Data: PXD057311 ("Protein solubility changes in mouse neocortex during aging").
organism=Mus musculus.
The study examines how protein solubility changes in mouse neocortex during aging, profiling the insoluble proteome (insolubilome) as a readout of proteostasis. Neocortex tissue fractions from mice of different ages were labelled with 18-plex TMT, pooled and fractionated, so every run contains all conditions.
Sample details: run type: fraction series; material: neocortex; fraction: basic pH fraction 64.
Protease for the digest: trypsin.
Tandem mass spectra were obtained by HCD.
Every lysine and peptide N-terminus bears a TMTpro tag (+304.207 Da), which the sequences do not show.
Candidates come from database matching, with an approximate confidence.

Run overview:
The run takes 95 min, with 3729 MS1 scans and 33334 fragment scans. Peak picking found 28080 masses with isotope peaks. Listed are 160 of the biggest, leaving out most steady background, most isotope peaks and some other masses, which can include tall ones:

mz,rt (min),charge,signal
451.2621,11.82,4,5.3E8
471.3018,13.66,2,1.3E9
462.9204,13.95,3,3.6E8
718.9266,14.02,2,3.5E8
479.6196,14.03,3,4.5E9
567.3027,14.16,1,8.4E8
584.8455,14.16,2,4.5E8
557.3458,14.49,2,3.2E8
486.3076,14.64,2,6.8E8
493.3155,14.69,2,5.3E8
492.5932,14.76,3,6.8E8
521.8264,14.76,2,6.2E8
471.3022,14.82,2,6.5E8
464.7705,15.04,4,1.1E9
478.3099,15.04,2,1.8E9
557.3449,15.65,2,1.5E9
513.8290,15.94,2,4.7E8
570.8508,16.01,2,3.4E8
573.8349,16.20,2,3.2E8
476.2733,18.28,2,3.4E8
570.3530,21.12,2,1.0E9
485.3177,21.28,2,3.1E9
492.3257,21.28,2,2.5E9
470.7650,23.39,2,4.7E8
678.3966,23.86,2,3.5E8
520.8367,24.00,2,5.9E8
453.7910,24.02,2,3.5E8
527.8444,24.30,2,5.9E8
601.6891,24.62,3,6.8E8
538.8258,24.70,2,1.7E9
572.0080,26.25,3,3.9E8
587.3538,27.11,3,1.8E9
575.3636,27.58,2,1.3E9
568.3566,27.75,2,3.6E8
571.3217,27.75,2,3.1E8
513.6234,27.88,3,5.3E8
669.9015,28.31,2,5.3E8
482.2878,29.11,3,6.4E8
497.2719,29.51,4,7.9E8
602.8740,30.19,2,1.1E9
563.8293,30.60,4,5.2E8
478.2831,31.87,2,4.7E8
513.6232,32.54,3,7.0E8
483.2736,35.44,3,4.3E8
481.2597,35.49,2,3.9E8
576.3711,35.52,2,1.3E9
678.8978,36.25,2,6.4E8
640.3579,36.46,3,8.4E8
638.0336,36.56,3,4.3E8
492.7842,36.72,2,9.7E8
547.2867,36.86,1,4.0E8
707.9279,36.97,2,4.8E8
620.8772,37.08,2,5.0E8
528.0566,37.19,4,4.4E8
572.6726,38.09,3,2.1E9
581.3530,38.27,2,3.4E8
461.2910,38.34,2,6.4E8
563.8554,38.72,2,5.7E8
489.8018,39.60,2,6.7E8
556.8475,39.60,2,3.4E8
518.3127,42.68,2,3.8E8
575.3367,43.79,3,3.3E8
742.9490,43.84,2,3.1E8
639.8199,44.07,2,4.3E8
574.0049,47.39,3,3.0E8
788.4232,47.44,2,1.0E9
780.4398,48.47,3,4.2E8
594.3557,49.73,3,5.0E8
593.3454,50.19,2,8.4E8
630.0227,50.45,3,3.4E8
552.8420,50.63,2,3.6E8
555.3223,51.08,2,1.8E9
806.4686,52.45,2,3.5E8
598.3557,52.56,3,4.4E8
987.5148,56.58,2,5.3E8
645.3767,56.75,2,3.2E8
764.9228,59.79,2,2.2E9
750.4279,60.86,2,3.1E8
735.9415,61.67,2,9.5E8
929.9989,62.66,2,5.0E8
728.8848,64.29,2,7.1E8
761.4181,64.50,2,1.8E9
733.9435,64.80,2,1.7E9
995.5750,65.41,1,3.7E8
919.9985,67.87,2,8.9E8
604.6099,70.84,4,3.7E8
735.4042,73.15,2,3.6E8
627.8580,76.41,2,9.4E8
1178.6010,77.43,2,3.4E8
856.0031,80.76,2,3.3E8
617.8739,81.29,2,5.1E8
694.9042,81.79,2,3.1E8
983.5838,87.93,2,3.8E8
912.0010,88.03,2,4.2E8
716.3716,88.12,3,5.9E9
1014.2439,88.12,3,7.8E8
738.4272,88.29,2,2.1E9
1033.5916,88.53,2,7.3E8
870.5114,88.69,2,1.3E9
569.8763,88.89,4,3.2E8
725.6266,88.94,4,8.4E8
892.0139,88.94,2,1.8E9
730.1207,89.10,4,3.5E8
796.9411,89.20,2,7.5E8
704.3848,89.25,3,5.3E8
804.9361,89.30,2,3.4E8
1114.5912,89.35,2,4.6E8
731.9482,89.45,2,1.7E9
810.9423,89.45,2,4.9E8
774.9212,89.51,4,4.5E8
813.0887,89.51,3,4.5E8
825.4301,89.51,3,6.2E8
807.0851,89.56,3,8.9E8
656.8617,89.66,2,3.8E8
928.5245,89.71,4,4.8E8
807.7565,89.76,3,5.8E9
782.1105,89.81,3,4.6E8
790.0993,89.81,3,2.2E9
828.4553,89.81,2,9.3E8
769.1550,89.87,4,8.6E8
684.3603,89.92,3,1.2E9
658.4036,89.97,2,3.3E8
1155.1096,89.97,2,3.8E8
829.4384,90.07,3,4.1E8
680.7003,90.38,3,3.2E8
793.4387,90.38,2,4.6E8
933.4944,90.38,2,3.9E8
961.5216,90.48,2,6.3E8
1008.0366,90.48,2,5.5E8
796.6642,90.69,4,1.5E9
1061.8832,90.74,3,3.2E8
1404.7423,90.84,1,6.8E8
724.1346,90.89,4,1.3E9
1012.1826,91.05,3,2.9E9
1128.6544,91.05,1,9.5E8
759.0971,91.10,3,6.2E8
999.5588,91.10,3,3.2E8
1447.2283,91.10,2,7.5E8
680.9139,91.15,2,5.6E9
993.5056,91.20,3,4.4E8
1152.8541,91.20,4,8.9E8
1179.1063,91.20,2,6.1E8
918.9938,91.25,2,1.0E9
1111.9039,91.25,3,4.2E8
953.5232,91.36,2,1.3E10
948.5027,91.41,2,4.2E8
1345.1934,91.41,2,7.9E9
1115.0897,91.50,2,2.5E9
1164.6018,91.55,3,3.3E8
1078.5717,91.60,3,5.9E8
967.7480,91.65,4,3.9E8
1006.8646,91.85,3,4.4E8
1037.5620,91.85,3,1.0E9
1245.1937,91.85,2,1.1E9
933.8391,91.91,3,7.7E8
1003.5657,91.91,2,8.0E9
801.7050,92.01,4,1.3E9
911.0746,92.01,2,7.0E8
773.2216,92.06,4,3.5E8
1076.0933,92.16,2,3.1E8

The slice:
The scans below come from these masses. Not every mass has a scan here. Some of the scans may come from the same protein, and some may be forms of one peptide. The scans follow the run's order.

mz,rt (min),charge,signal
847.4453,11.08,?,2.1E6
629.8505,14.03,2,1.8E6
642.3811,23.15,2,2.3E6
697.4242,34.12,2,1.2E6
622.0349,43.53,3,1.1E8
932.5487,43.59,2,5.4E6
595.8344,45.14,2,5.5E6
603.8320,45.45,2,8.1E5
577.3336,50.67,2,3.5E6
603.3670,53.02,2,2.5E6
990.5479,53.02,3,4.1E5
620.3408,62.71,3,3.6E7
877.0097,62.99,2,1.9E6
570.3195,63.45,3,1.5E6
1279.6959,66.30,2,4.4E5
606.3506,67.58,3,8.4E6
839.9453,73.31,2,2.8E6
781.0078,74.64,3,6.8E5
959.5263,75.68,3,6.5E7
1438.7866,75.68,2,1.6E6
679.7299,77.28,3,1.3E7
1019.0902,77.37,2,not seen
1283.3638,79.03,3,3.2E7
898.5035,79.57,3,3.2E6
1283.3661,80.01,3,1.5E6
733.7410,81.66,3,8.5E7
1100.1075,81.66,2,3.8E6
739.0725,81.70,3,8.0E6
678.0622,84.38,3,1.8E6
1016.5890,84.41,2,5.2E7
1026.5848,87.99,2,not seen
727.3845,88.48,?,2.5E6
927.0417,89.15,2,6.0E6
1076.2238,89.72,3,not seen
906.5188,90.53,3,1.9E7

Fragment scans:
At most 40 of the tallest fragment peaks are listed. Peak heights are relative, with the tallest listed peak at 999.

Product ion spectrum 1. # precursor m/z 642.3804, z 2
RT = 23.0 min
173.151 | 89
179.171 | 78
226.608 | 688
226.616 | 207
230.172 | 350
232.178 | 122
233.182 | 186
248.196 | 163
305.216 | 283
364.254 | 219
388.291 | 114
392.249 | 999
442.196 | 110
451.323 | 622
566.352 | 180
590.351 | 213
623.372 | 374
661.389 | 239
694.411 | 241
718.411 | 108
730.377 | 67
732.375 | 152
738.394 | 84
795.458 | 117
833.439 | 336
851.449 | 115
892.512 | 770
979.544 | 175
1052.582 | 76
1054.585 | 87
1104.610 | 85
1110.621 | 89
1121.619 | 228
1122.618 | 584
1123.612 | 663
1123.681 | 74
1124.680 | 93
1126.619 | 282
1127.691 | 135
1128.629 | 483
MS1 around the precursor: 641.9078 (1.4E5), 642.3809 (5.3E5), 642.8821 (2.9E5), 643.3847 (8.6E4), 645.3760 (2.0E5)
Labelled peaks:
451.323 y1
566.352 y2
623.372 y3
694.411 y4
795.458 y5
892.512 y6
392.249 b1
590.351 b3
661.389 b4
718.411 b5
833.439 b6
364.254 a1
442.196 int(PTAGD)
305.216 intact tag
Top candidate: SPTAGDK
Est. probability: 99%

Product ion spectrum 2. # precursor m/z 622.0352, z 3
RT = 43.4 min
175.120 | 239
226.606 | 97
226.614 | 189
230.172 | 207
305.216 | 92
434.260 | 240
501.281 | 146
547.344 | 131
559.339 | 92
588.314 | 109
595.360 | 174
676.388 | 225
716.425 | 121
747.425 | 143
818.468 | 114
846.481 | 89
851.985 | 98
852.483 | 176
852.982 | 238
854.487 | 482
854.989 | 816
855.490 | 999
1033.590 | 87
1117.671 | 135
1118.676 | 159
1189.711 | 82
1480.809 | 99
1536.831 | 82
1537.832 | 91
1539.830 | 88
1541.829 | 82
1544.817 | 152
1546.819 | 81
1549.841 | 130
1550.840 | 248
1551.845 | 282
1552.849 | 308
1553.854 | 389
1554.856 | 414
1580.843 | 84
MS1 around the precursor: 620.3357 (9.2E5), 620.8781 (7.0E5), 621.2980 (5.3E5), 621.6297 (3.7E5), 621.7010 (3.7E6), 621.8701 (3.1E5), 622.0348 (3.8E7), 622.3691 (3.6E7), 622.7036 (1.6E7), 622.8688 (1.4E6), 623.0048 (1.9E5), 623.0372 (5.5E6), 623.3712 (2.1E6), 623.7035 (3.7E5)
Labelled peaks:
175.120 y1
501.281 y5
588.314 y6
1117.671 y8
559.339 y8(2+)
434.260 b1
547.344 b2
676.388 b3
747.425 b4
305.216 intact tag
1118.676 y8+i
Top candidate: EIEAPKSPGTAR
Est. probability: 99%

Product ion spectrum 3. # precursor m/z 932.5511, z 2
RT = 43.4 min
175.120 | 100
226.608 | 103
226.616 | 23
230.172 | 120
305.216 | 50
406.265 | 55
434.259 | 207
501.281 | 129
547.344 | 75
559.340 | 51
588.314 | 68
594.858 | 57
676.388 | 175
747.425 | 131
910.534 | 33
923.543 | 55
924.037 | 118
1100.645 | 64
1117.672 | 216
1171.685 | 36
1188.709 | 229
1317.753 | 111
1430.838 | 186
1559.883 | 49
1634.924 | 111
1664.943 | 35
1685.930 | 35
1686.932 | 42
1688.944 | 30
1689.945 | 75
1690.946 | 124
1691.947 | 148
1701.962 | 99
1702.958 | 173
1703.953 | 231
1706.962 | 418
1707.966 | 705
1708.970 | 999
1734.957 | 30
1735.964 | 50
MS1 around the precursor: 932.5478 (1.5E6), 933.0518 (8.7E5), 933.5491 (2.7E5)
Same neutral mass as scan 2, in a different charge state and at about the same time. Recurring here: that scan's b2, b3, b4, y1, y5, y6, y8 and y8(2+).
Labelled peaks:
175.120 y1
501.281 y5
588.314 y6
1117.672 y8
559.340 y8(2+)
1188.709 y9
594.858 y9(2+)
1317.753 y10
1430.838 y11
434.259 b1
547.344 b2
676.388 b3
747.425 b4
1100.645 y8-NH3
1171.685 y9-NH3
406.265 a1
923.543 precursor-H2O(2+)
924.037 precursor-NH3(2+)
305.216 intact tag
Top candidate: EIEAPKSPGTAR
Est. probability: 99%

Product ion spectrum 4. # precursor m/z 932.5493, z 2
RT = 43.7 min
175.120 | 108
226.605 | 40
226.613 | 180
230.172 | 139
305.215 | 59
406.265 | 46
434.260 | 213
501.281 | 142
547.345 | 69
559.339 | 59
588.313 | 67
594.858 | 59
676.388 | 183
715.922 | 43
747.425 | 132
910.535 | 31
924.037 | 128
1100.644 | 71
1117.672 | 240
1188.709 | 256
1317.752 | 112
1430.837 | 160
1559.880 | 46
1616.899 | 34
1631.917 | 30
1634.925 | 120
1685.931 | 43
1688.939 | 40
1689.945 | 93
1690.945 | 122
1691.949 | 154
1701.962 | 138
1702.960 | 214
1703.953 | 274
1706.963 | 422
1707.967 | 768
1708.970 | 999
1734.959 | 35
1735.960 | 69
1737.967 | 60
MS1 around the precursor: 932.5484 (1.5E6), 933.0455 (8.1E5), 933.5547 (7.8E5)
The same neutral mass as scan 2, in a different charge state and at about the same time. The peaks in common include scan 2's b2, b3, b4, y1, y5, y6, y8 and y8(2+).
Labelled peaks:
175.120 y1
501.281 y5
588.313 y6
1117.672 y8
559.339 y8(2+)
1188.709 y9
594.858 y9(2+)
1317.752 y10
1430.837 y11
715.922 y11(2+)
434.260 b1
547.345 b2
676.388 b3
747.425 b4
1100.644 y8-NH3
406.265 a1
924.037 precursor-NH3(2+)
305.215 intact tag
Top candidate: EIEAPKSPGTAR
Est. probability: 99%

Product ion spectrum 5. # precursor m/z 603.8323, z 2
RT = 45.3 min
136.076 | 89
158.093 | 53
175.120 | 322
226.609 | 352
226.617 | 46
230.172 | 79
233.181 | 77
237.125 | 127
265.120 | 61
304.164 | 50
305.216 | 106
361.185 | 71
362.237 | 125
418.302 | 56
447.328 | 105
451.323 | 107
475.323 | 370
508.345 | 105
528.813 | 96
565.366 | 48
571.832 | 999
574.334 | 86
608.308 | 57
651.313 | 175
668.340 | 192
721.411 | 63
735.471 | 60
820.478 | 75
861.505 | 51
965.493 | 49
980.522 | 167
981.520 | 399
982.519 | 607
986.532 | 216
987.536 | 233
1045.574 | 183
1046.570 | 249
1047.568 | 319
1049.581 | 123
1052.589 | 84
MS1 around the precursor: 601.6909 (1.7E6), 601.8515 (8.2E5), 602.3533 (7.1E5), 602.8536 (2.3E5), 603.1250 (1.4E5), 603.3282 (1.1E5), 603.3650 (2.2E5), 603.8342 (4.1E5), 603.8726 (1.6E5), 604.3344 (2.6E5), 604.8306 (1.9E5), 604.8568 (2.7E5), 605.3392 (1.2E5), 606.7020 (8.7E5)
Labelled peaks:
175.120 y1
304.164 y2
362.237 b1
475.323 b2
158.093 y1-NH3
668.340 y6-CH4SO
447.328 a2
571.832 precursor-CH4SO(2+)
305.216 intact tag
Top candidate: GLPPSM[+15.9949]ER
Est. probability: 90%

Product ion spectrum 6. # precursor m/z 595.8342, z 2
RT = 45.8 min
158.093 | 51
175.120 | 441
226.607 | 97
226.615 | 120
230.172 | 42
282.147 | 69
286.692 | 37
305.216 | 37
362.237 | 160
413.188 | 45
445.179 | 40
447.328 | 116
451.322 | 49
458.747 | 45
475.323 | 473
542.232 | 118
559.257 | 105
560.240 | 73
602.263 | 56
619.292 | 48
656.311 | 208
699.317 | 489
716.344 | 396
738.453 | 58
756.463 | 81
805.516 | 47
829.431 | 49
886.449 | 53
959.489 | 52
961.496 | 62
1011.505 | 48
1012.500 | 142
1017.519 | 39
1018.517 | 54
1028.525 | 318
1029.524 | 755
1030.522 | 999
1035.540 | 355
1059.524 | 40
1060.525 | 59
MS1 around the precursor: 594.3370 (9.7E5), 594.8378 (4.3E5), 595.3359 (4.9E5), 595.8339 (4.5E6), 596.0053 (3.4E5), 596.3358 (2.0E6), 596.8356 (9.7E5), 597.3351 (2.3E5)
Against scan 5, the neutral mass is about 16.00 Da lighter. The peaks in common include that scan's b1, b2 and y1.
Labelled peaks:
175.120 y1
619.292 y5
716.344 y6
829.431 y7
362.237 b1
475.323 b2
756.463 b5
158.093 y1-NH3
602.263 y5-NH3
699.317 y6-NH3
738.453 b5-H2O
447.328 a2
282.147 int(PPS)
413.188 int(PPSM)
445.179 int(PSME)
542.232 int(PPSME)
305.216 intact tag
Top candidate: GLPPSMER
Est. probability: 99%

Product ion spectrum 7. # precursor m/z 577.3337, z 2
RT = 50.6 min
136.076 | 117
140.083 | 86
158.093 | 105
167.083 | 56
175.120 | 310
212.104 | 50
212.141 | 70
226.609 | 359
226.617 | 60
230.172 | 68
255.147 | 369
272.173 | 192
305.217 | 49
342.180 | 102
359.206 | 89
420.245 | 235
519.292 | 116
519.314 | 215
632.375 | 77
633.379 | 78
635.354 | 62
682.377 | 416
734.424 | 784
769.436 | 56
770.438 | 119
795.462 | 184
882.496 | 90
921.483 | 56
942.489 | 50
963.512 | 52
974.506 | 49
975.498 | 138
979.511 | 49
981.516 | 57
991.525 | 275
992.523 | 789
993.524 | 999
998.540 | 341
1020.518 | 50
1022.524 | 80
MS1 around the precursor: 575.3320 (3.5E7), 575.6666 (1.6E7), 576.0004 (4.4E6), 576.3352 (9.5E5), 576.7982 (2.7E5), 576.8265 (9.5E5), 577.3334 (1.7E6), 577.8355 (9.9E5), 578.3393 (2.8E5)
Labelled peaks:
175.120 y1
272.173 y2
359.206 y3
635.354 y5
734.424 y6
420.245 b1
519.314 b2
682.377 b3
795.462 b4
882.496 b5
158.093 y1-NH3
255.147 y2-NH3
342.180 y3-NH3
136.076 imm(Y)
305.217 intact tag
Top candidate: DVYLSPR
Est. probability: 99%

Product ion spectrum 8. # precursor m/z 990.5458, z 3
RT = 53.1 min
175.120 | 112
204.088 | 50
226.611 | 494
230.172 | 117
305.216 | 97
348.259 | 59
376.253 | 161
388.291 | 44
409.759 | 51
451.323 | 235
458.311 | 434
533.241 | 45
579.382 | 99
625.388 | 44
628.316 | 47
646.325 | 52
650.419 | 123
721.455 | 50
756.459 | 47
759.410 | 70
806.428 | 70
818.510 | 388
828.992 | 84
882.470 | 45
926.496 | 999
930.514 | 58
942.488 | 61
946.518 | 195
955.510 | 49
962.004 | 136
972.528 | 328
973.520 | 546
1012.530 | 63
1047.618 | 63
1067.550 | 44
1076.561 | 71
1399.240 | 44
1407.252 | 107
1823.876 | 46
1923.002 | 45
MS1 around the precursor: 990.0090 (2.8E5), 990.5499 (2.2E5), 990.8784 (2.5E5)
Labelled peaks:
451.323 y1
579.382 y2
650.419 y3
721.455 y4
818.510 y5
409.759 y5(2+)
1047.618 y7
376.253 b1
806.428 b14(2+)
1923.002 b17
962.004 b17(2+)
1012.530 b18(2+)
1076.561 b19(2+)
1067.550 b19-H2O(2+)
348.259 a1
305.216 intact tag
Top candidate: APSRTPGPPSSQGSPVDTQPAAQK
Est. probability: 90%

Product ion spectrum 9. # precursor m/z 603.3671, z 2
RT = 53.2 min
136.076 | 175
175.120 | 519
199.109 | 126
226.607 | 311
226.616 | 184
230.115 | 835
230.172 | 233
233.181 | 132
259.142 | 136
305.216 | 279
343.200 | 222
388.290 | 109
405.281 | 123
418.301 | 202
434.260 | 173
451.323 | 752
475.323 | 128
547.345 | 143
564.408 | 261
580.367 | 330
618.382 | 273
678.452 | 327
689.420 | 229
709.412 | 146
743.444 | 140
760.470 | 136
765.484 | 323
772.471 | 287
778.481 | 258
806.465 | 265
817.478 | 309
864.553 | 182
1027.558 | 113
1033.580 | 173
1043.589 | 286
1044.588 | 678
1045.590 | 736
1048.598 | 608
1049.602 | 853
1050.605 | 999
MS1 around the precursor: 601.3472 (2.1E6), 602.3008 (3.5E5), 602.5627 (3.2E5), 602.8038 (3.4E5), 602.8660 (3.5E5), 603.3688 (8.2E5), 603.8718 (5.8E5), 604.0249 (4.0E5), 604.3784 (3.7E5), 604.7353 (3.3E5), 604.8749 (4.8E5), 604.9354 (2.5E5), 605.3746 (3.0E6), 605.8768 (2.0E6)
Labelled peaks:
175.120 y1
772.471 y7
434.260 b1
547.345 b2
618.382 b3
689.420 b4
817.478 b5
259.142 y2-NH3
305.216 intact tag
Top candidate: ELAAQITR
Est. probability: 99%

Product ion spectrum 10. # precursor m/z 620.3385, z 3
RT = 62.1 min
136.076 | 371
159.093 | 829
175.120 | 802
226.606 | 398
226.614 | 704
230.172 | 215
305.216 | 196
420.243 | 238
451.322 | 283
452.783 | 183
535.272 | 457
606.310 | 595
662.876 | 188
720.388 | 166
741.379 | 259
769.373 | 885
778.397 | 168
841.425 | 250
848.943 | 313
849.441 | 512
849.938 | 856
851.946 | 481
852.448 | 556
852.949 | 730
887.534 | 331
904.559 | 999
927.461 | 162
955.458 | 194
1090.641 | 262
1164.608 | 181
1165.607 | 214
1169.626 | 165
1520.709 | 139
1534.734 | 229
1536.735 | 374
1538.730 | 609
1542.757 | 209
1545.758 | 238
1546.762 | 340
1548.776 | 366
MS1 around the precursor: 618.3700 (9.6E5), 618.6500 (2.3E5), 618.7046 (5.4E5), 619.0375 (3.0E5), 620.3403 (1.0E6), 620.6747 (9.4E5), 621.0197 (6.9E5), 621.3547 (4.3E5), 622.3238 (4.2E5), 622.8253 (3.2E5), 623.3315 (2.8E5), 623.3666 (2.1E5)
Labelled peaks:
175.120 y1
904.559 y5
452.783 y5(2+)
1090.641 y6
662.876 y8(2+)
720.388 y9(2+)
420.243 b1
535.272 b2
606.310 b3
769.373 b4
955.458 b5
887.534 y5-NH3
741.379 a4
927.461 a5
136.076 imm(Y)
159.093 imm(W)
305.216 intact tag
Top candidate: DDAYWPEAKR
Est. probability: 99%

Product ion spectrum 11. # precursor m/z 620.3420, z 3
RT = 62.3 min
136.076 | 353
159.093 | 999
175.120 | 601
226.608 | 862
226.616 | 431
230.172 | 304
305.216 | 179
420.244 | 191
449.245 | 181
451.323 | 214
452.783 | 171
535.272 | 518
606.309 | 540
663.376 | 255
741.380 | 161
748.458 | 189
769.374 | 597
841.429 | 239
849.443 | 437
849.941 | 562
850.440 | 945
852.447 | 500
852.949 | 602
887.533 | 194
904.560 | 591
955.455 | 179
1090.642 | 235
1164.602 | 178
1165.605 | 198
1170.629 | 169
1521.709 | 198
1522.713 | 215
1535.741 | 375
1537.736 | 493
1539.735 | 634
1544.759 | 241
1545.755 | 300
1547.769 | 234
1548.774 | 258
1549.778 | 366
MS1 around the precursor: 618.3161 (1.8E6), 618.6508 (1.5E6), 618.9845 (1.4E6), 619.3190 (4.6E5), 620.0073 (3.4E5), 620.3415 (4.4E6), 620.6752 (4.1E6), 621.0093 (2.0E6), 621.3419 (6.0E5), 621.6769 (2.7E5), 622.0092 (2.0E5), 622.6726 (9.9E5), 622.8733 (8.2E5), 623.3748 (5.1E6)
The same precursor as scan 10 and at about the same time. Recurring here: scan 10's b2, b3, b4, b5, y1, y5, y5(2+) and y6.
Labelled peaks:
175.120 y1
904.560 y5
452.783 y5(2+)
1090.642 y6
420.244 b1
535.272 b2
606.309 b3
769.374 b4
955.455 b5
887.533 y5-NH3
741.380 a4
136.076 imm(Y)
159.093 imm(W)
305.216 intact tag
Top candidate: DDAYWPEAKR
Est. probability: 99%

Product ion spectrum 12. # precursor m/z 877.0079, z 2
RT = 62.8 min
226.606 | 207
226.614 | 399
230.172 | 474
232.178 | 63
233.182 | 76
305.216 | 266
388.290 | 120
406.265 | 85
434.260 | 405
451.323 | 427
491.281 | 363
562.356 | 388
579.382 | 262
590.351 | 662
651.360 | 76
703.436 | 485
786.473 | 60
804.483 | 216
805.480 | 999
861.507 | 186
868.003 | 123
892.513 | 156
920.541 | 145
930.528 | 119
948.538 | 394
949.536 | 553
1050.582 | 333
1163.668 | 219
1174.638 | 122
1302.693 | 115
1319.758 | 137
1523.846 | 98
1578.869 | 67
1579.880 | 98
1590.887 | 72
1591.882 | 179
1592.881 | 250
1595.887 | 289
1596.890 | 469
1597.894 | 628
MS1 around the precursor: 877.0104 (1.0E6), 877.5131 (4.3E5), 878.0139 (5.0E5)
Labelled peaks:
451.323 y1
579.382 y2
805.480 y4
892.513 y5
949.536 y6
1050.582 y7
1163.668 y8
1319.758 y10
434.260 b1
491.281 b2
590.351 b3
703.436 b4
804.483 b5
861.507 b6
948.538 b7
1174.638 b9
1302.693 b10
786.473 b5-H2O
930.528 b7-H2O
406.265 a1
562.356 a3
920.541 a7
868.003 precursor-H2O(2+)
305.216 intact tag
Top candidate: EGVLTGSPEQK
Est. probability: 99%

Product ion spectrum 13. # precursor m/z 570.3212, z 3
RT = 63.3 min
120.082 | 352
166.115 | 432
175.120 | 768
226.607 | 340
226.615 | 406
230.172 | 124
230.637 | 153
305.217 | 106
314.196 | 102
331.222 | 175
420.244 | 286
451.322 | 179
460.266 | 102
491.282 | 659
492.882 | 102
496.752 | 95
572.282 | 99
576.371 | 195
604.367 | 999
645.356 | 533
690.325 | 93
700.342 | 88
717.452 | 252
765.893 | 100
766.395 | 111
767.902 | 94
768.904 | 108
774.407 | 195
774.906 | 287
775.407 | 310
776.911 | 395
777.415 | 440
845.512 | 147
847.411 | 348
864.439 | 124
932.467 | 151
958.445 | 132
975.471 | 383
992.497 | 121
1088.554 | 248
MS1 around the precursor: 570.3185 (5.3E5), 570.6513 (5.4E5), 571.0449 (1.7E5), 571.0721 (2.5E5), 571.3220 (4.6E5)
Labelled peaks:
175.120 y1
331.222 y2
166.115 y2(2+)
460.266 y3
230.637 y3(2+)
864.439 y6
992.497 y7
496.752 y7(2+)
645.356 y10(2+)
420.244 b1
491.282 b2
604.367 b3
717.452 b4
845.512 b5
314.196 y2-NH3
572.282 y4-NH3
700.342 y5-NH3
847.411 y6-NH3
975.471 y7-NH3
1088.554 y8-NH3
576.371 a3
120.082 imm(F)
305.217 intact tag
Top candidate: DALIQFQEERR
Est. probability: 99%

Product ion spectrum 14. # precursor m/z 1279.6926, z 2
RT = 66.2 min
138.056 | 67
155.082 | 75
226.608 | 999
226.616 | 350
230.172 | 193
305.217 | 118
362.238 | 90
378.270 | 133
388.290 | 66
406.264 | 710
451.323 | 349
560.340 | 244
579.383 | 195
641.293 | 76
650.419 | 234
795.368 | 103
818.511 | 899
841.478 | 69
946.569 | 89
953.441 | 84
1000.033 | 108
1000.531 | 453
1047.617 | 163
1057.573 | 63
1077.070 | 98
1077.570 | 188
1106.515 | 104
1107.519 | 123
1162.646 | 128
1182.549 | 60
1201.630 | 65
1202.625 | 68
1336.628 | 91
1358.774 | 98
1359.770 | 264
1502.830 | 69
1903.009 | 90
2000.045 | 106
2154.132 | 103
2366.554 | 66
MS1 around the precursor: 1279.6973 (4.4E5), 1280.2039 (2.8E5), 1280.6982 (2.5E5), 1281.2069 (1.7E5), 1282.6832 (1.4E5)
Compared with scan 8, the neutral mass is about 411.24 Da lighter. The peaks in common include scan 8's y1, y2, y3, y5 and y7.
Labelled peaks:
451.323 y1
579.383 y2
650.419 y3
818.511 y5
946.569 y6
1047.617 y7
1162.646 y8
1358.774 y10
1502.830 y12
1000.033 y17(2+)
1077.070 y19(2+)
406.264 b1
560.340 b3
841.478 b6
378.270 a1
155.082 int(PG)
305.217 intact tag
1077.570 y19(2+)+i
Top candidate: TPGPPSSQGSPVDTQPAAQK
Est. probability: 99%

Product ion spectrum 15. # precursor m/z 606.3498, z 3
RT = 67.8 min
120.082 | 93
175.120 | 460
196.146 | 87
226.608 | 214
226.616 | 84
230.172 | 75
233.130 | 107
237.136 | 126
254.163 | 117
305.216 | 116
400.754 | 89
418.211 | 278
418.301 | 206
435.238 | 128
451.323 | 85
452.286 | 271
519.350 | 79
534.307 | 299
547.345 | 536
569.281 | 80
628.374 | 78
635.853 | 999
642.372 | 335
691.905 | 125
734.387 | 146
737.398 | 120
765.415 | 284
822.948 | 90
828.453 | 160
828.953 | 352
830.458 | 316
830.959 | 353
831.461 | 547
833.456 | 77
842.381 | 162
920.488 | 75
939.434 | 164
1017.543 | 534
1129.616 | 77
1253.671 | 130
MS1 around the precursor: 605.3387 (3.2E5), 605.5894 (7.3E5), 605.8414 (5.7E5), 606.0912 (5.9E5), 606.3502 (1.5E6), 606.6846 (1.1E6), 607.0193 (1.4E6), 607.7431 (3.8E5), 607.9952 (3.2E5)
Labelled peaks:
175.120 y1
435.238 y3
534.307 y4
734.387 y6
833.456 y7
920.488 y8
1017.543 y9
635.853 y11(2+)
418.301 b1
547.345 b2
400.754 b4(2+)
642.372 b9(2+)
691.905 b10(2+)
418.211 y3-NH3
1253.671 y11-NH3
519.350 a2
254.163 int(PR)
305.216 intact tag
Top candidate: LEPRPSVAEVPYR
Est. probability: 99%

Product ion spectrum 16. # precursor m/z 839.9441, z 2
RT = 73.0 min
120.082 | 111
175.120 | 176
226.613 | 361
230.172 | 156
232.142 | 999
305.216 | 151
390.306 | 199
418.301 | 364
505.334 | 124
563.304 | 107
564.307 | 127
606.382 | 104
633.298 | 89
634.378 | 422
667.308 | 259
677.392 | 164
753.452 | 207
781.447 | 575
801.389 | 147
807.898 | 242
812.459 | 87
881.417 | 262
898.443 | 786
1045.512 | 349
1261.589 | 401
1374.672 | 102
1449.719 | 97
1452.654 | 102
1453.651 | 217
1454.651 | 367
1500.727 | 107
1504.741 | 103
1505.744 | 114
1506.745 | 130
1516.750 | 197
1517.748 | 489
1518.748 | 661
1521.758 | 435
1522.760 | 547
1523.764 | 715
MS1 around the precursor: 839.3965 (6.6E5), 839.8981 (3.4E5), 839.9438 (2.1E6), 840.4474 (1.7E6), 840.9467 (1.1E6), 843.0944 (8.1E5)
Labelled peaks:
175.120 y1
232.142 y2
633.298 y6
801.389 y8
898.443 y9
1045.512 y10
1261.589 y12
418.301 b1
505.334 b2
634.378 b3
781.447 b4
881.417 y9-NH3
390.306 a1
606.382 a3
753.452 a4
120.082 imm(F)
305.216 intact tag
Top candidate: LSEFPPASQADGR
Est. probability: 99%

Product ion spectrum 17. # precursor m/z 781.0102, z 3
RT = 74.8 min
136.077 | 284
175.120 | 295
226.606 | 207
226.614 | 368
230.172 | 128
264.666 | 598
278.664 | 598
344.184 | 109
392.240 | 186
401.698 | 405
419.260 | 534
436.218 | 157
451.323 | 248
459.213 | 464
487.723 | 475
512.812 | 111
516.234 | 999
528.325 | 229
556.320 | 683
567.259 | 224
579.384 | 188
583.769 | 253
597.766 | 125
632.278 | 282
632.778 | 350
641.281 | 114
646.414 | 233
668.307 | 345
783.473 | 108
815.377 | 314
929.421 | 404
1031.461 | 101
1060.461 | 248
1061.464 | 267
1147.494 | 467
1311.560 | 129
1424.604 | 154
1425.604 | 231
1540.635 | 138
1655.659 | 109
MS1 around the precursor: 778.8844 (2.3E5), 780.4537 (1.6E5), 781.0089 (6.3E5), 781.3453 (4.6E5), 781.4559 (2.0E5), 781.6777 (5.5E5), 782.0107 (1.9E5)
Labelled peaks:
175.120 y1
436.218 y4
567.259 y5
668.307 y6
815.377 y7
929.421 y8
1060.461 y9
1147.494 y10
1424.604 y13
419.260 b2
556.320 b3
278.664 b3(2+)
344.184 b4(2+)
401.698 b5(2+)
459.213 b6(2+)
487.723 b7(2+)
1031.461 b8
516.234 b8(2+)
597.766 b9(2+)
641.281 b10(2+)
632.278 b10-H2O(2+)
528.325 a3
136.077 imm(Y)
632.778 b10-H2O(2+)+i
1061.464 y9+i
1425.604 y13+i
Top candidate: GGHMDDGGYSMNFTMSSSR
Est. probability: 99%

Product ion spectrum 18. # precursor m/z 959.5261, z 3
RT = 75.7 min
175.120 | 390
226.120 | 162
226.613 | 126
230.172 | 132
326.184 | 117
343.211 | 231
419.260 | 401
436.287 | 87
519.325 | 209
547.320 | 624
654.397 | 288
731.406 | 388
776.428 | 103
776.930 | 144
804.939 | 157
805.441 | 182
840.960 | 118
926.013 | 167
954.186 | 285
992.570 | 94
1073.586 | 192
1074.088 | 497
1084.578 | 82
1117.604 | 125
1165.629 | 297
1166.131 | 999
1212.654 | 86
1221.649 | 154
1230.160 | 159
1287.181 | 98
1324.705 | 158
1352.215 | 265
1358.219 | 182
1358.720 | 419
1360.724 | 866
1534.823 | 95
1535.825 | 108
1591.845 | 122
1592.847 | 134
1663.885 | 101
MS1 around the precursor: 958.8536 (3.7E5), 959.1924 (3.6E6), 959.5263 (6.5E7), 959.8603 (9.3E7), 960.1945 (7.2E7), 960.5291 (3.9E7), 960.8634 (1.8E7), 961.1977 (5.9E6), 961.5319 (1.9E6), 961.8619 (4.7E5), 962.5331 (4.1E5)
Labelled peaks:
175.120 y1
343.211 y3
654.397 y6
776.428 y16(2+)
804.939 y17(2+)
1073.586 y23(2+)
1165.629 y25(2+)
419.260 b1
547.320 b2
731.406 b4
1084.578 b8
326.184 y3-NH3
992.570 y10-NH3
1212.654 y12-NH3
1534.823 y16-NH3
1591.845 y17-NH3
519.325 a2
226.120 int(QP)
776.930 y16(2+)+i
805.441 y17(2+)+i
1535.825 y16-NH3+i
1592.847 y17-NH3+i
Top candidate: NQPSPQAGLAGPGPAGYGAARPTIPAR
Est. probability: 90%

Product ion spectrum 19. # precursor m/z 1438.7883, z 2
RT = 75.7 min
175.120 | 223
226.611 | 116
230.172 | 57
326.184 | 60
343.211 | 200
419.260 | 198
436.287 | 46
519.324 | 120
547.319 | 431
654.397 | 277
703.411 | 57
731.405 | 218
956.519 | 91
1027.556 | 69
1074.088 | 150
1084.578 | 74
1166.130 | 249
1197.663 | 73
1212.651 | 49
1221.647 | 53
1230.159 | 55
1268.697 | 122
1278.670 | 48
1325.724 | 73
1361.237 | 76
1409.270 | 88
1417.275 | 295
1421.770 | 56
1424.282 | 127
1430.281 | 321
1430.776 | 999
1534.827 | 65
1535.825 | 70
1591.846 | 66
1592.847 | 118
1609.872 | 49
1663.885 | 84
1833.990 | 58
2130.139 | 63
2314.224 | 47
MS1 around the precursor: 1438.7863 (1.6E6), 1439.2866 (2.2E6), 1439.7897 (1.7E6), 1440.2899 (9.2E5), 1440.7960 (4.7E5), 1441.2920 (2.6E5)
The same neutral mass as scan 18, at another charge and at about the same time. The peaks in common include scan 18's b1, b2, b4, b8, y1, y3 and y6.
Labelled peaks:
175.120 y1
343.211 y3
654.397 y6
419.260 b1
547.319 b2
731.405 b4
956.519 b6
1027.556 b7
1084.578 b8
1197.663 b9
1268.697 b10
1325.724 b11
326.184 y3-NH3
1212.651 y12-NH3
1534.827 y16-NH3
1591.846 y17-NH3
519.324 a2
703.411 a4
1430.281 precursor-NH3(2+)
1430.776 precursor-NH3(2+)+i
1535.825 y16-NH3+i
1592.847 y17-NH3+i
Top candidate: NQPSPQAGLAGPGPAGYGAARPTIPAR
Est. probability: 90%

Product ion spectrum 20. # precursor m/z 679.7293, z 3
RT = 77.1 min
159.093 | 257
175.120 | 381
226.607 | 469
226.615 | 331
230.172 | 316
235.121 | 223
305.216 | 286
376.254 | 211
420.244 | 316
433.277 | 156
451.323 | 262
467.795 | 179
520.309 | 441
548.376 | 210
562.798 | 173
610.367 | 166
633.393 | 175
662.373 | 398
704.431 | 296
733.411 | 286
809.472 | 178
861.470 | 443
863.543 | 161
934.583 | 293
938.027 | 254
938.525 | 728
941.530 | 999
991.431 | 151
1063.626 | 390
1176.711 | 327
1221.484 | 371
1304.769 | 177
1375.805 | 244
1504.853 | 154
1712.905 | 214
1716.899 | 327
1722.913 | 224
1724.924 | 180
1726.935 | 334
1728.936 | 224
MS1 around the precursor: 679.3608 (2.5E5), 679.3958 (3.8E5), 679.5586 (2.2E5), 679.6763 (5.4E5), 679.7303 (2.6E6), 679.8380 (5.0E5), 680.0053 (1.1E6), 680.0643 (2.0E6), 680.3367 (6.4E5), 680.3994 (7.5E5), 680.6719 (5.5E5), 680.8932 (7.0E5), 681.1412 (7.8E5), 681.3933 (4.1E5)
Labelled peaks:
175.120 y1
863.543 y5
934.583 y6
467.795 y6(2+)
1063.626 y7
1176.711 y8
1304.769 y9
1375.805 y10
1504.853 y11
809.472 y12(2+)
420.244 b1
662.373 b3
733.411 b4
861.470 b5
305.216 intact tag
Top candidate: DLEAQIEAANKAR
Est. probability: 99%

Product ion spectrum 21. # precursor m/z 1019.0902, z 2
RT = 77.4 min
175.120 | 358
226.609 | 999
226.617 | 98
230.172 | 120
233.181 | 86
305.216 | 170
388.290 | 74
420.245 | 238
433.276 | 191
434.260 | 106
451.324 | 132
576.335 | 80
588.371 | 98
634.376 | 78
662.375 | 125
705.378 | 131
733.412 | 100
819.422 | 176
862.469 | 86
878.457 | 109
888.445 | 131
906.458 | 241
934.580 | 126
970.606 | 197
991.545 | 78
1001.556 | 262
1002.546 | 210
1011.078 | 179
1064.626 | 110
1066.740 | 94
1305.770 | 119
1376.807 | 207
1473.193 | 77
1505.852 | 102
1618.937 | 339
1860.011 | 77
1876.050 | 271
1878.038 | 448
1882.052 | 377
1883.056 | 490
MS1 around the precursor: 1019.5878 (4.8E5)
The same neutral mass as scan 20, at another charge and at about the same time. Recurring here: scan 20's b1, b3, b4, y1 and y6.
Labelled peaks:
175.120 y1
934.580 y6
420.245 b1
662.375 b3
733.412 b4
634.376 a3
305.216 intact tag
Top candidate: DLEAQIEAANKAR
Est. probability: 90%

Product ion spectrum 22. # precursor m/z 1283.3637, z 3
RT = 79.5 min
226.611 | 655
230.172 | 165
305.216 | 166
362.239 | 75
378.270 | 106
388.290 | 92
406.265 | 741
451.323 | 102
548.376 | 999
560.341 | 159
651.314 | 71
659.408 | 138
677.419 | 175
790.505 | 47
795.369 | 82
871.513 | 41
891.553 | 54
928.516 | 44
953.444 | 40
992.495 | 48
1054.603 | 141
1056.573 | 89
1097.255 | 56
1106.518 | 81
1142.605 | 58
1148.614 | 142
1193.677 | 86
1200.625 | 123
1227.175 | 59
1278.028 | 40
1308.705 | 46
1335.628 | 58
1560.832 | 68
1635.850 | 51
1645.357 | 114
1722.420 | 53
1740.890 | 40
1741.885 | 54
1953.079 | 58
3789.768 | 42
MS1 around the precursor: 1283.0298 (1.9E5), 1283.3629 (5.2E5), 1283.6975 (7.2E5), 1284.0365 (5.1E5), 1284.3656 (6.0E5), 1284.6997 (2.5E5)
Against scan 14, this peptide measures about 1289.70 Da heavier. Shared peaks include scan 14's b1, b3 and y1.
Labelled peaks:
451.323 y1
548.376 y2
677.419 y3
790.505 y4
891.553 y5
1193.677 y8
1308.705 y9
1054.603 y14(2+)
406.265 b1
560.341 b3
928.516 b7
1056.573 b8
1200.625 b10
1740.890 b15
659.408 y3-H2O
378.270 a1
305.216 intact tag
1741.885 b15+i
Top candidate: TPGPPSSQGSPVDTQPAAQKDSSQTLEPK
Est. probability: 90%

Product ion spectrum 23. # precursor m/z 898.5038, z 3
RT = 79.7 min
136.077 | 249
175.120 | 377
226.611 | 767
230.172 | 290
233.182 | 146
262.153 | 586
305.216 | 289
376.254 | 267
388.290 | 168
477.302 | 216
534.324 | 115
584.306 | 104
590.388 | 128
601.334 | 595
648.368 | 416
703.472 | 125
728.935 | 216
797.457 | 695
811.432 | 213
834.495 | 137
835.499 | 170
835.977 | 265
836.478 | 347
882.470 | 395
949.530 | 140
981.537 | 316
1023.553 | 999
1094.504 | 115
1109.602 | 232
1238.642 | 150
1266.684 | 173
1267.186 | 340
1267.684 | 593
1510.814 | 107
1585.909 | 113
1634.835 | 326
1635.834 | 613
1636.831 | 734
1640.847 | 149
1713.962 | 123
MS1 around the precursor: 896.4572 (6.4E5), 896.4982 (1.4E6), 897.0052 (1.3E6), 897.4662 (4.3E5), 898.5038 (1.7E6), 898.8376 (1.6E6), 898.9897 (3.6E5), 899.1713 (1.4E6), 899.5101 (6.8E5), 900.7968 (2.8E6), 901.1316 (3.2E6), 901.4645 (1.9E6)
Labelled peaks:
175.120 y1
262.153 y2
601.334 y5
797.457 y7
1023.553 y9
376.254 b1
477.302 b2
534.324 b3
648.368 b4
811.432 b5
882.470 b6
981.537 b7
1109.602 b8
1238.642 b9
835.977 b10(2+)
584.306 y5-NH3
136.077 imm(Y)
305.216 intact tag
836.478 b10(2+)+i
Top candidate: ATGNYAVQEKPEPVPLESR
Est. probability: 99%

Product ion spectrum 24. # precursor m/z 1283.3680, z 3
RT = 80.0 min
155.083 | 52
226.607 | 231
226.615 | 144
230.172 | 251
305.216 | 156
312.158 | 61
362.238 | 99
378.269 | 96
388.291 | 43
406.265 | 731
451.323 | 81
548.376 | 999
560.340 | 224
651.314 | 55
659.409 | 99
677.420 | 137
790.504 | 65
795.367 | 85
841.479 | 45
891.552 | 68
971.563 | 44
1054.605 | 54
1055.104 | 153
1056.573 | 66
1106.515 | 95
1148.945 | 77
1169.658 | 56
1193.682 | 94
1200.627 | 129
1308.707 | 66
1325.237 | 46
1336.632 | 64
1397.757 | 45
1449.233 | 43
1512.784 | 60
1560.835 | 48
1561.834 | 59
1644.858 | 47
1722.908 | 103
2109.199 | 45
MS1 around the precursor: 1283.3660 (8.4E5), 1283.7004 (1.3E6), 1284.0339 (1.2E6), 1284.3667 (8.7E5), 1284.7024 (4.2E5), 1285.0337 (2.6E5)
The same precursor as scan 22 and at about the same time. Shared peaks include scan 22's y1, y2, y3, y4, y5, y8, y9 and y14(2+).
Labelled peaks:
451.323 y1
548.376 y2
677.420 y3
790.504 y4
891.552 y5
1193.682 y8
1308.707 y9
1054.605 y14(2+)
406.265 b1
560.340 b3
841.479 b6
1056.573 b8
1200.627 b10
659.409 y3-H2O
378.269 a1
155.083 int(PG)
312.158 int(PVD)
305.216 intact tag
Top candidate: TPGPPSSQGSPVDTQPAAQKDSSQTLEPK
Est. probability: 90%

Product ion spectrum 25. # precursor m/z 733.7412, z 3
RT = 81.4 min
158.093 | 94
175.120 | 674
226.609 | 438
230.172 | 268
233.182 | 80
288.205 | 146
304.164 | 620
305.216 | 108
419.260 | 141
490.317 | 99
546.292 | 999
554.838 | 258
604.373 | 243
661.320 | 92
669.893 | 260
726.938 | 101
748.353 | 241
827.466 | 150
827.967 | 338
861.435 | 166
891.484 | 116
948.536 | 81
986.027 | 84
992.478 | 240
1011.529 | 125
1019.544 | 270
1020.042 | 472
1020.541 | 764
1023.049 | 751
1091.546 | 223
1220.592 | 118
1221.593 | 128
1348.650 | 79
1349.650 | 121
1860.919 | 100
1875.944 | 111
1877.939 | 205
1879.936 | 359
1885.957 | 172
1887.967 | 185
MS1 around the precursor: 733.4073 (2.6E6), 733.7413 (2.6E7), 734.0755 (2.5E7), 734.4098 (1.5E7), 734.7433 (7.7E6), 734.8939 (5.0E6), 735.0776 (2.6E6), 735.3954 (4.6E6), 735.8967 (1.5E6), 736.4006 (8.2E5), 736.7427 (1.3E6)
Labelled peaks:
175.120 y1
304.164 y2
546.292 y4
661.320 y5
748.353 y6
861.435 y7
992.478 y8
1091.546 y9
1220.592 y10
1348.650 y11
419.260 b1
490.317 b3(2+)
554.838 b4(2+)
604.373 b5(2+)
669.893 b6(2+)
827.466 b9(2+)
948.536 b11(2+)
158.093 y1-NH3
305.216 intact tag
1221.593 y10+i
1349.650 y11+i
Top candidate: NKQEVMISDLEER
Est. probability: 99%

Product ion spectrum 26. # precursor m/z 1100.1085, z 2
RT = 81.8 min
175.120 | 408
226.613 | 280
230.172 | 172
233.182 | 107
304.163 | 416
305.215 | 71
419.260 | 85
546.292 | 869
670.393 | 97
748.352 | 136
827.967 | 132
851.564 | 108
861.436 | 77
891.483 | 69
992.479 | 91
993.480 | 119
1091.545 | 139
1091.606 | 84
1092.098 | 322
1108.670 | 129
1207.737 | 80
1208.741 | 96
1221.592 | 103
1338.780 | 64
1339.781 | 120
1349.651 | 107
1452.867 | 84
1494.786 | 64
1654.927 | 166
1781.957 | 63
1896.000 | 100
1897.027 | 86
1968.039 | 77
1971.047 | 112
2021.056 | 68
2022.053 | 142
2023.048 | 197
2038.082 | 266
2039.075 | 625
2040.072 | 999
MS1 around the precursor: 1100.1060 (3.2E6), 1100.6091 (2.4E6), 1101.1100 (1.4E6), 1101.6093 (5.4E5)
Same neutral mass as scan 25, in a different charge state and at about the same time. The peaks in common include scan 25's b1, y1, y2, y4, y6, y7, y8 and y9.
Labelled peaks:
175.120 y1
304.163 y2
546.292 y4
748.352 y6
861.436 y7
992.479 y8
1091.545 y9
419.260 b1
851.564 b2
1108.670 b4
1207.737 b5
1338.780 b6
305.215 intact tag
1208.741 b5+i
Top candidate: NKQEVMISDLEER
Est. probability: 99%

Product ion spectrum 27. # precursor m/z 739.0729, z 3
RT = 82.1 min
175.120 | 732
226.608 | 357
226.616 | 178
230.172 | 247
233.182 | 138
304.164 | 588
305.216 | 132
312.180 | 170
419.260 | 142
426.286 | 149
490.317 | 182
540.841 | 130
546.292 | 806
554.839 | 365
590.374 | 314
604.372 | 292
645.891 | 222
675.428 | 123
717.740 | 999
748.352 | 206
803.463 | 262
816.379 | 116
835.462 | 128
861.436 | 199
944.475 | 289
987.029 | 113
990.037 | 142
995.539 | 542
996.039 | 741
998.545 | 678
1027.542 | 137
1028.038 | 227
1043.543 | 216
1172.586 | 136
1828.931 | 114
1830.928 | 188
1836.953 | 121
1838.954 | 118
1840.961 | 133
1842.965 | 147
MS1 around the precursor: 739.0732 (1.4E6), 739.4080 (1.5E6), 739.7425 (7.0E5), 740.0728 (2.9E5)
Against scan 26, this peptide measures about 15.99 Da heavier. Recurring here: scan 26's b1, y1, y2, y4, y6 and y7.
Labelled peaks:
175.120 y1
304.164 y2
546.292 y4
748.352 y6
861.436 y7
419.260 b1
426.286 b2(2+)
490.317 b3(2+)
554.839 b4(2+)
604.372 b5(2+)
835.462 b9(2+)
944.475 y8-CH4SO
1043.543 y9-CH4SO
1172.586 y10-CH4SO
717.740 precursor-CH4SO(3+)
305.216 intact tag
Top candidate: NKQEVM[+15.9949]ISDLEER
Est. probability: 99%

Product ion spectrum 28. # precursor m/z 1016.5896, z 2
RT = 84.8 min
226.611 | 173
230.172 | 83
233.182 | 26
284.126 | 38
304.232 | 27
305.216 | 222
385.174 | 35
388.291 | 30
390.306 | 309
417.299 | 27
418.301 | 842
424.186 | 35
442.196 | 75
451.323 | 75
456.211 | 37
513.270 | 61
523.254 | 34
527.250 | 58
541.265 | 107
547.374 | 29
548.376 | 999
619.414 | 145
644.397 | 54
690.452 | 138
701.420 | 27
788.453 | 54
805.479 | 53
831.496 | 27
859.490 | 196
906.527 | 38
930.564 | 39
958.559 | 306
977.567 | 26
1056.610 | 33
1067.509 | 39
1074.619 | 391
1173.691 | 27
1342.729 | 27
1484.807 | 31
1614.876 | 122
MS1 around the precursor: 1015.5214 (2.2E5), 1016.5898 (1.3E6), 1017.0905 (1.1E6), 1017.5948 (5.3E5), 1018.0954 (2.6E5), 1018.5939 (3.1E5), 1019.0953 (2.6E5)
Labelled peaks:
451.323 y1
548.376 y2
619.414 y3
690.452 y4
805.479 y5
906.527 y6
977.567 y7
1074.619 y8
1173.691 y9
1614.876 y14
418.301 b1
644.397 b3
701.420 b4
788.453 b5
859.490 b6
958.559 b7
1342.729 b11
1484.807 b13
1056.610 y8-H2O
390.306 a1
831.496 a6
930.564 a7
284.126 int(PEG)
385.174 int(PATD)
442.196 int(PEGSA)
456.211 int(PATDA)
527.250 int(PATDAA)
541.265 int(PEGSAV)
305.216 intact tag
Top candidate: IPEGSAVPATDAAPK
Est. probability: 99%

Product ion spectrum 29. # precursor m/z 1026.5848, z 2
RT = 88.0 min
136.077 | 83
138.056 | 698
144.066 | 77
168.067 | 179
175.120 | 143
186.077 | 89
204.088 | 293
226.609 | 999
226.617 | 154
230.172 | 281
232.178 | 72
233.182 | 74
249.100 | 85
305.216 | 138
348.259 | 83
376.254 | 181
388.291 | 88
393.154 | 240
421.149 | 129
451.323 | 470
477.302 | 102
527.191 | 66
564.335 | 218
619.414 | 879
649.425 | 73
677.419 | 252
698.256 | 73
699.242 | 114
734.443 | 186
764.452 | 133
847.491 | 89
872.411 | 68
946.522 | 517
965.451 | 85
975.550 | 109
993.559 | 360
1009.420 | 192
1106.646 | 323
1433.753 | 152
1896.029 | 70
Labelled peaks:
451.323 y1
619.414 y3
734.443 y4
946.522 y6
376.254 b1
477.302 b2
564.335 b3
677.419 b4
764.452 b5
993.559 b7
1106.646 b8
1433.753 b11
847.491 b6-H2O
975.550 b7-H2O
348.259 a1
649.425 a4
305.216 intact tag
Top candidate: ATSISTQLPDDPAK
Est. probability: 99%

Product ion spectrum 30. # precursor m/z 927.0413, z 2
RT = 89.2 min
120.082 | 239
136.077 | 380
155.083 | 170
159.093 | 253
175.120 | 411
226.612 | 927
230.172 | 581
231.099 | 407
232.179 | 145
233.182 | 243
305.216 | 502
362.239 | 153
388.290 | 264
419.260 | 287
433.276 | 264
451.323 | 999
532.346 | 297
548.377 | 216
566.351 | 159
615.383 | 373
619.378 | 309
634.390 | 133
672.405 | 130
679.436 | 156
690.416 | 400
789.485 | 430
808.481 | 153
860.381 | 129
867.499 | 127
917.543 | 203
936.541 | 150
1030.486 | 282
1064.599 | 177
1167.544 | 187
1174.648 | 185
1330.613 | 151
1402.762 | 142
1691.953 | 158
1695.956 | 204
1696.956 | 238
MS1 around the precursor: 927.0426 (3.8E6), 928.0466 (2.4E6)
Labelled peaks:
451.323 y1
566.351 y2
679.436 y3
808.481 y4
936.541 y5
1064.599 y6
362.239 b1
433.276 b2
532.346 b3
619.378 b4
690.416 b5
789.485 b6
917.543 b7
1174.648 b9
1402.762 b11
672.405 b5-H2O
305.216 intact tag
Top candidate: GAVSAVQQELDK
Est. probability: 99%

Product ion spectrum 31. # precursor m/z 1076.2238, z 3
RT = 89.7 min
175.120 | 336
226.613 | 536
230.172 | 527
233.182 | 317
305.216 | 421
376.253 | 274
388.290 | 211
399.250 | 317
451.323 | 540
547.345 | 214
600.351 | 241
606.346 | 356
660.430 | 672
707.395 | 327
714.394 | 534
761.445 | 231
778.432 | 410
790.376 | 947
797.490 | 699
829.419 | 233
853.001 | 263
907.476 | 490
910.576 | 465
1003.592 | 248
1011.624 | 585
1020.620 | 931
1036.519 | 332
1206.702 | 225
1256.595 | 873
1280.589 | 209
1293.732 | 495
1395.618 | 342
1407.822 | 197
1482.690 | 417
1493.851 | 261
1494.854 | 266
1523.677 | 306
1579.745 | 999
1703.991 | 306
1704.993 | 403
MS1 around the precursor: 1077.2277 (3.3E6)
Labelled peaks:
451.323 y1
1020.620 y6
1206.702 y7
1293.732 y8
1493.851 y10
1703.991 y12
376.253 b1
606.346 b3
707.395 b4
778.432 b5
907.476 b6
1036.519 b7
1280.589 b9
1395.618 b10
1523.677 b11
1003.592 y6-NH3
305.216 intact tag
1494.854 y10+i
1704.993 y12+i
Top candidate: ATETAEEEDDQPLSLSWPTNTRK
Est. probability: 99%

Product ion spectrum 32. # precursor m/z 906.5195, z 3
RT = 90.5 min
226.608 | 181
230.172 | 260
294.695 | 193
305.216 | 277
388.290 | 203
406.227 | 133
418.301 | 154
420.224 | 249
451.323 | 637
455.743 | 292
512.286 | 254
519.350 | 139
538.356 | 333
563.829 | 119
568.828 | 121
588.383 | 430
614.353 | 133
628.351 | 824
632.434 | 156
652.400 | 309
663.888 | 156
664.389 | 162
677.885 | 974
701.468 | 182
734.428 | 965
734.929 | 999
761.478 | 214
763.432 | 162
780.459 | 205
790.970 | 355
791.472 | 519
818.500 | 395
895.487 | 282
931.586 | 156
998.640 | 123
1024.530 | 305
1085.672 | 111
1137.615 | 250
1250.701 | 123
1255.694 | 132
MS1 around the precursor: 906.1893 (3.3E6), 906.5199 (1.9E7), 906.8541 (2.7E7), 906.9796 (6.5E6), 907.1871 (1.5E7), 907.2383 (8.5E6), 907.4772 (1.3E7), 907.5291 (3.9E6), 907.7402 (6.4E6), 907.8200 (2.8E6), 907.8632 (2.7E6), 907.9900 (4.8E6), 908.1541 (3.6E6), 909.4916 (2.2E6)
Labelled peaks:
451.323 y1
538.356 y2
652.400 y3
780.459 y4
895.487 y5
1024.530 y6
1137.615 y7
1250.701 y8
563.829 b4(2+)
1255.694 b5
628.351 b5(2+)
677.885 b6(2+)
734.428 b7(2+)
790.970 b8(2+)
763.432 y4-NH3
305.216 intact tag
734.929 b7(2+)+i
791.472 b8(2+)+i
Top candidate: KMEEEVLLLEDQNSK
Est. probability: 99%

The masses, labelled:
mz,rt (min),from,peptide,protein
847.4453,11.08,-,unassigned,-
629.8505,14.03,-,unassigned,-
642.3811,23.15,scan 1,SPTAGDK,Slc24a2 (or a close relative)
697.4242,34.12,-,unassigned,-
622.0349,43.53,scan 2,EIEAPKSPGTAR,Synj1
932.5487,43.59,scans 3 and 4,EIEAPKSPGTAR,Synj1
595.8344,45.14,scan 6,GLPPSMER,Rbmx (or a close relative)
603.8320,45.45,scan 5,GLPPSM[+15.9949]ER,Rbmx (or a close relative)
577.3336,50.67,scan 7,DVYLSPR,Rbmx (or a close relative)
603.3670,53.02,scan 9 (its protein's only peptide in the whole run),ELAAQITR,Man1c1 (rests on one peptide)
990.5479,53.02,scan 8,APSRTPGPPSSQGSPVDTQPAAQK,Synj1
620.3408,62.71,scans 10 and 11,DDAYWPEAKR,Safb
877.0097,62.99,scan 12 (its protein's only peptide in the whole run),EGVLTGSPEQK,Gcn1 (rests on one peptide)
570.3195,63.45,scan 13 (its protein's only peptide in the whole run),DALIQFQEERR,Mical1 (rests on one peptide)
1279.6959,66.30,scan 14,TPGPPSSQGSPVDTQPAAQK,Synj1
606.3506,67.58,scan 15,LEPRPSVAEVPYR,Septin9
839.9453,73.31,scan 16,LSEFPPASQADGR,Slc24a2 (or a close relative)
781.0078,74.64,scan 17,GGHMDDGGYSMNFTMSSSR,Rbmx
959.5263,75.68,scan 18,NQPSPQAGLAGPGPAGYGAARPTIPAR,Synj1
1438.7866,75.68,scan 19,NQPSPQAGLAGPGPAGYGAARPTIPAR,Synj1
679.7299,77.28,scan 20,DLEAQIEAANKAR,Myh10
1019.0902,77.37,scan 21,DLEAQIEAANKAR,Myh10
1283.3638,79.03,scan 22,TPGPPSSQGSPVDTQPAAQKDSSQTLEPK,Synj1
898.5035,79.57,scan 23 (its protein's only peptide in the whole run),ATGNYAVQEKPEPVPLESR,Nacc2 (rests on one peptide)
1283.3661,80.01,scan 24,TPGPPSSQGSPVDTQPAAQKDSSQTLEPK,Synj1
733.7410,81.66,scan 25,NKQEVMISDLEER,Myh10
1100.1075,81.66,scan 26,NKQEVMISDLEER,Myh10
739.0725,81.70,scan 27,NKQEVM[+15.9949]ISDLEER,Myh10
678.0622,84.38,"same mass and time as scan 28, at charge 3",IPEGSAVPATDAAPK,Septin9
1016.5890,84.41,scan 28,IPEGSAVPATDAAPK,Septin9
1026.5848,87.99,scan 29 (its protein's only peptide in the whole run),ATSISTQLPDDPAK,Dctn4 (rests on one peptide)
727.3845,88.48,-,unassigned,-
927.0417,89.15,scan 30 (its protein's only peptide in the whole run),GAVSAVQQELDK,Metap2 (rests on one peptide)
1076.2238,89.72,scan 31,ATETAEEEDDQPLSLSWPTNTRK,Slc24a2 (or a close relative)
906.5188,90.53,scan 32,KMEEEVLLLEDQNSK,Myh10

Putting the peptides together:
- Scans 1, 16 and 31: 3 peptides of Isoform 2 of Sodium/potassium/calcium exchanger 2 (Slc24a2, Q8BUN9-2). These scans cover residues 312-324, 374-380 and 497-519 of its 711 residues. Each could also come from a close relative.
- Scans 2, 3, 4, 8, 14, 18, 19, 22 and 24: 5 peptides of Synaptojanin-1 (Synj1, Q8CHC4). These scans cover residues 1071-1103, 1154-1165 and 1172-1198 of its 1574 residues.
- Scans 5, 6, 7 and 17: 3 peptides of RNA-binding motif protein, X chromosome (Rbmx, Q9WV02). These scans cover residues 126-144, 204-210 and 348-355 of its 391 residues. 2 of the peptides could also come from a close relative.
- Scans 15 and 28: 2 peptides of Septin-9 (Septin9, Q80UG5). These scans cover residues 173-187 and 223-235 of its 583 residues.
- Scans 20, 21, 25, 26, 27 and 32: 3 peptides of Myosin-10 (Myh10, Q61879). These scans cover residues 982-996, 1030-1042 and 1628-1640 of its 1976 residues.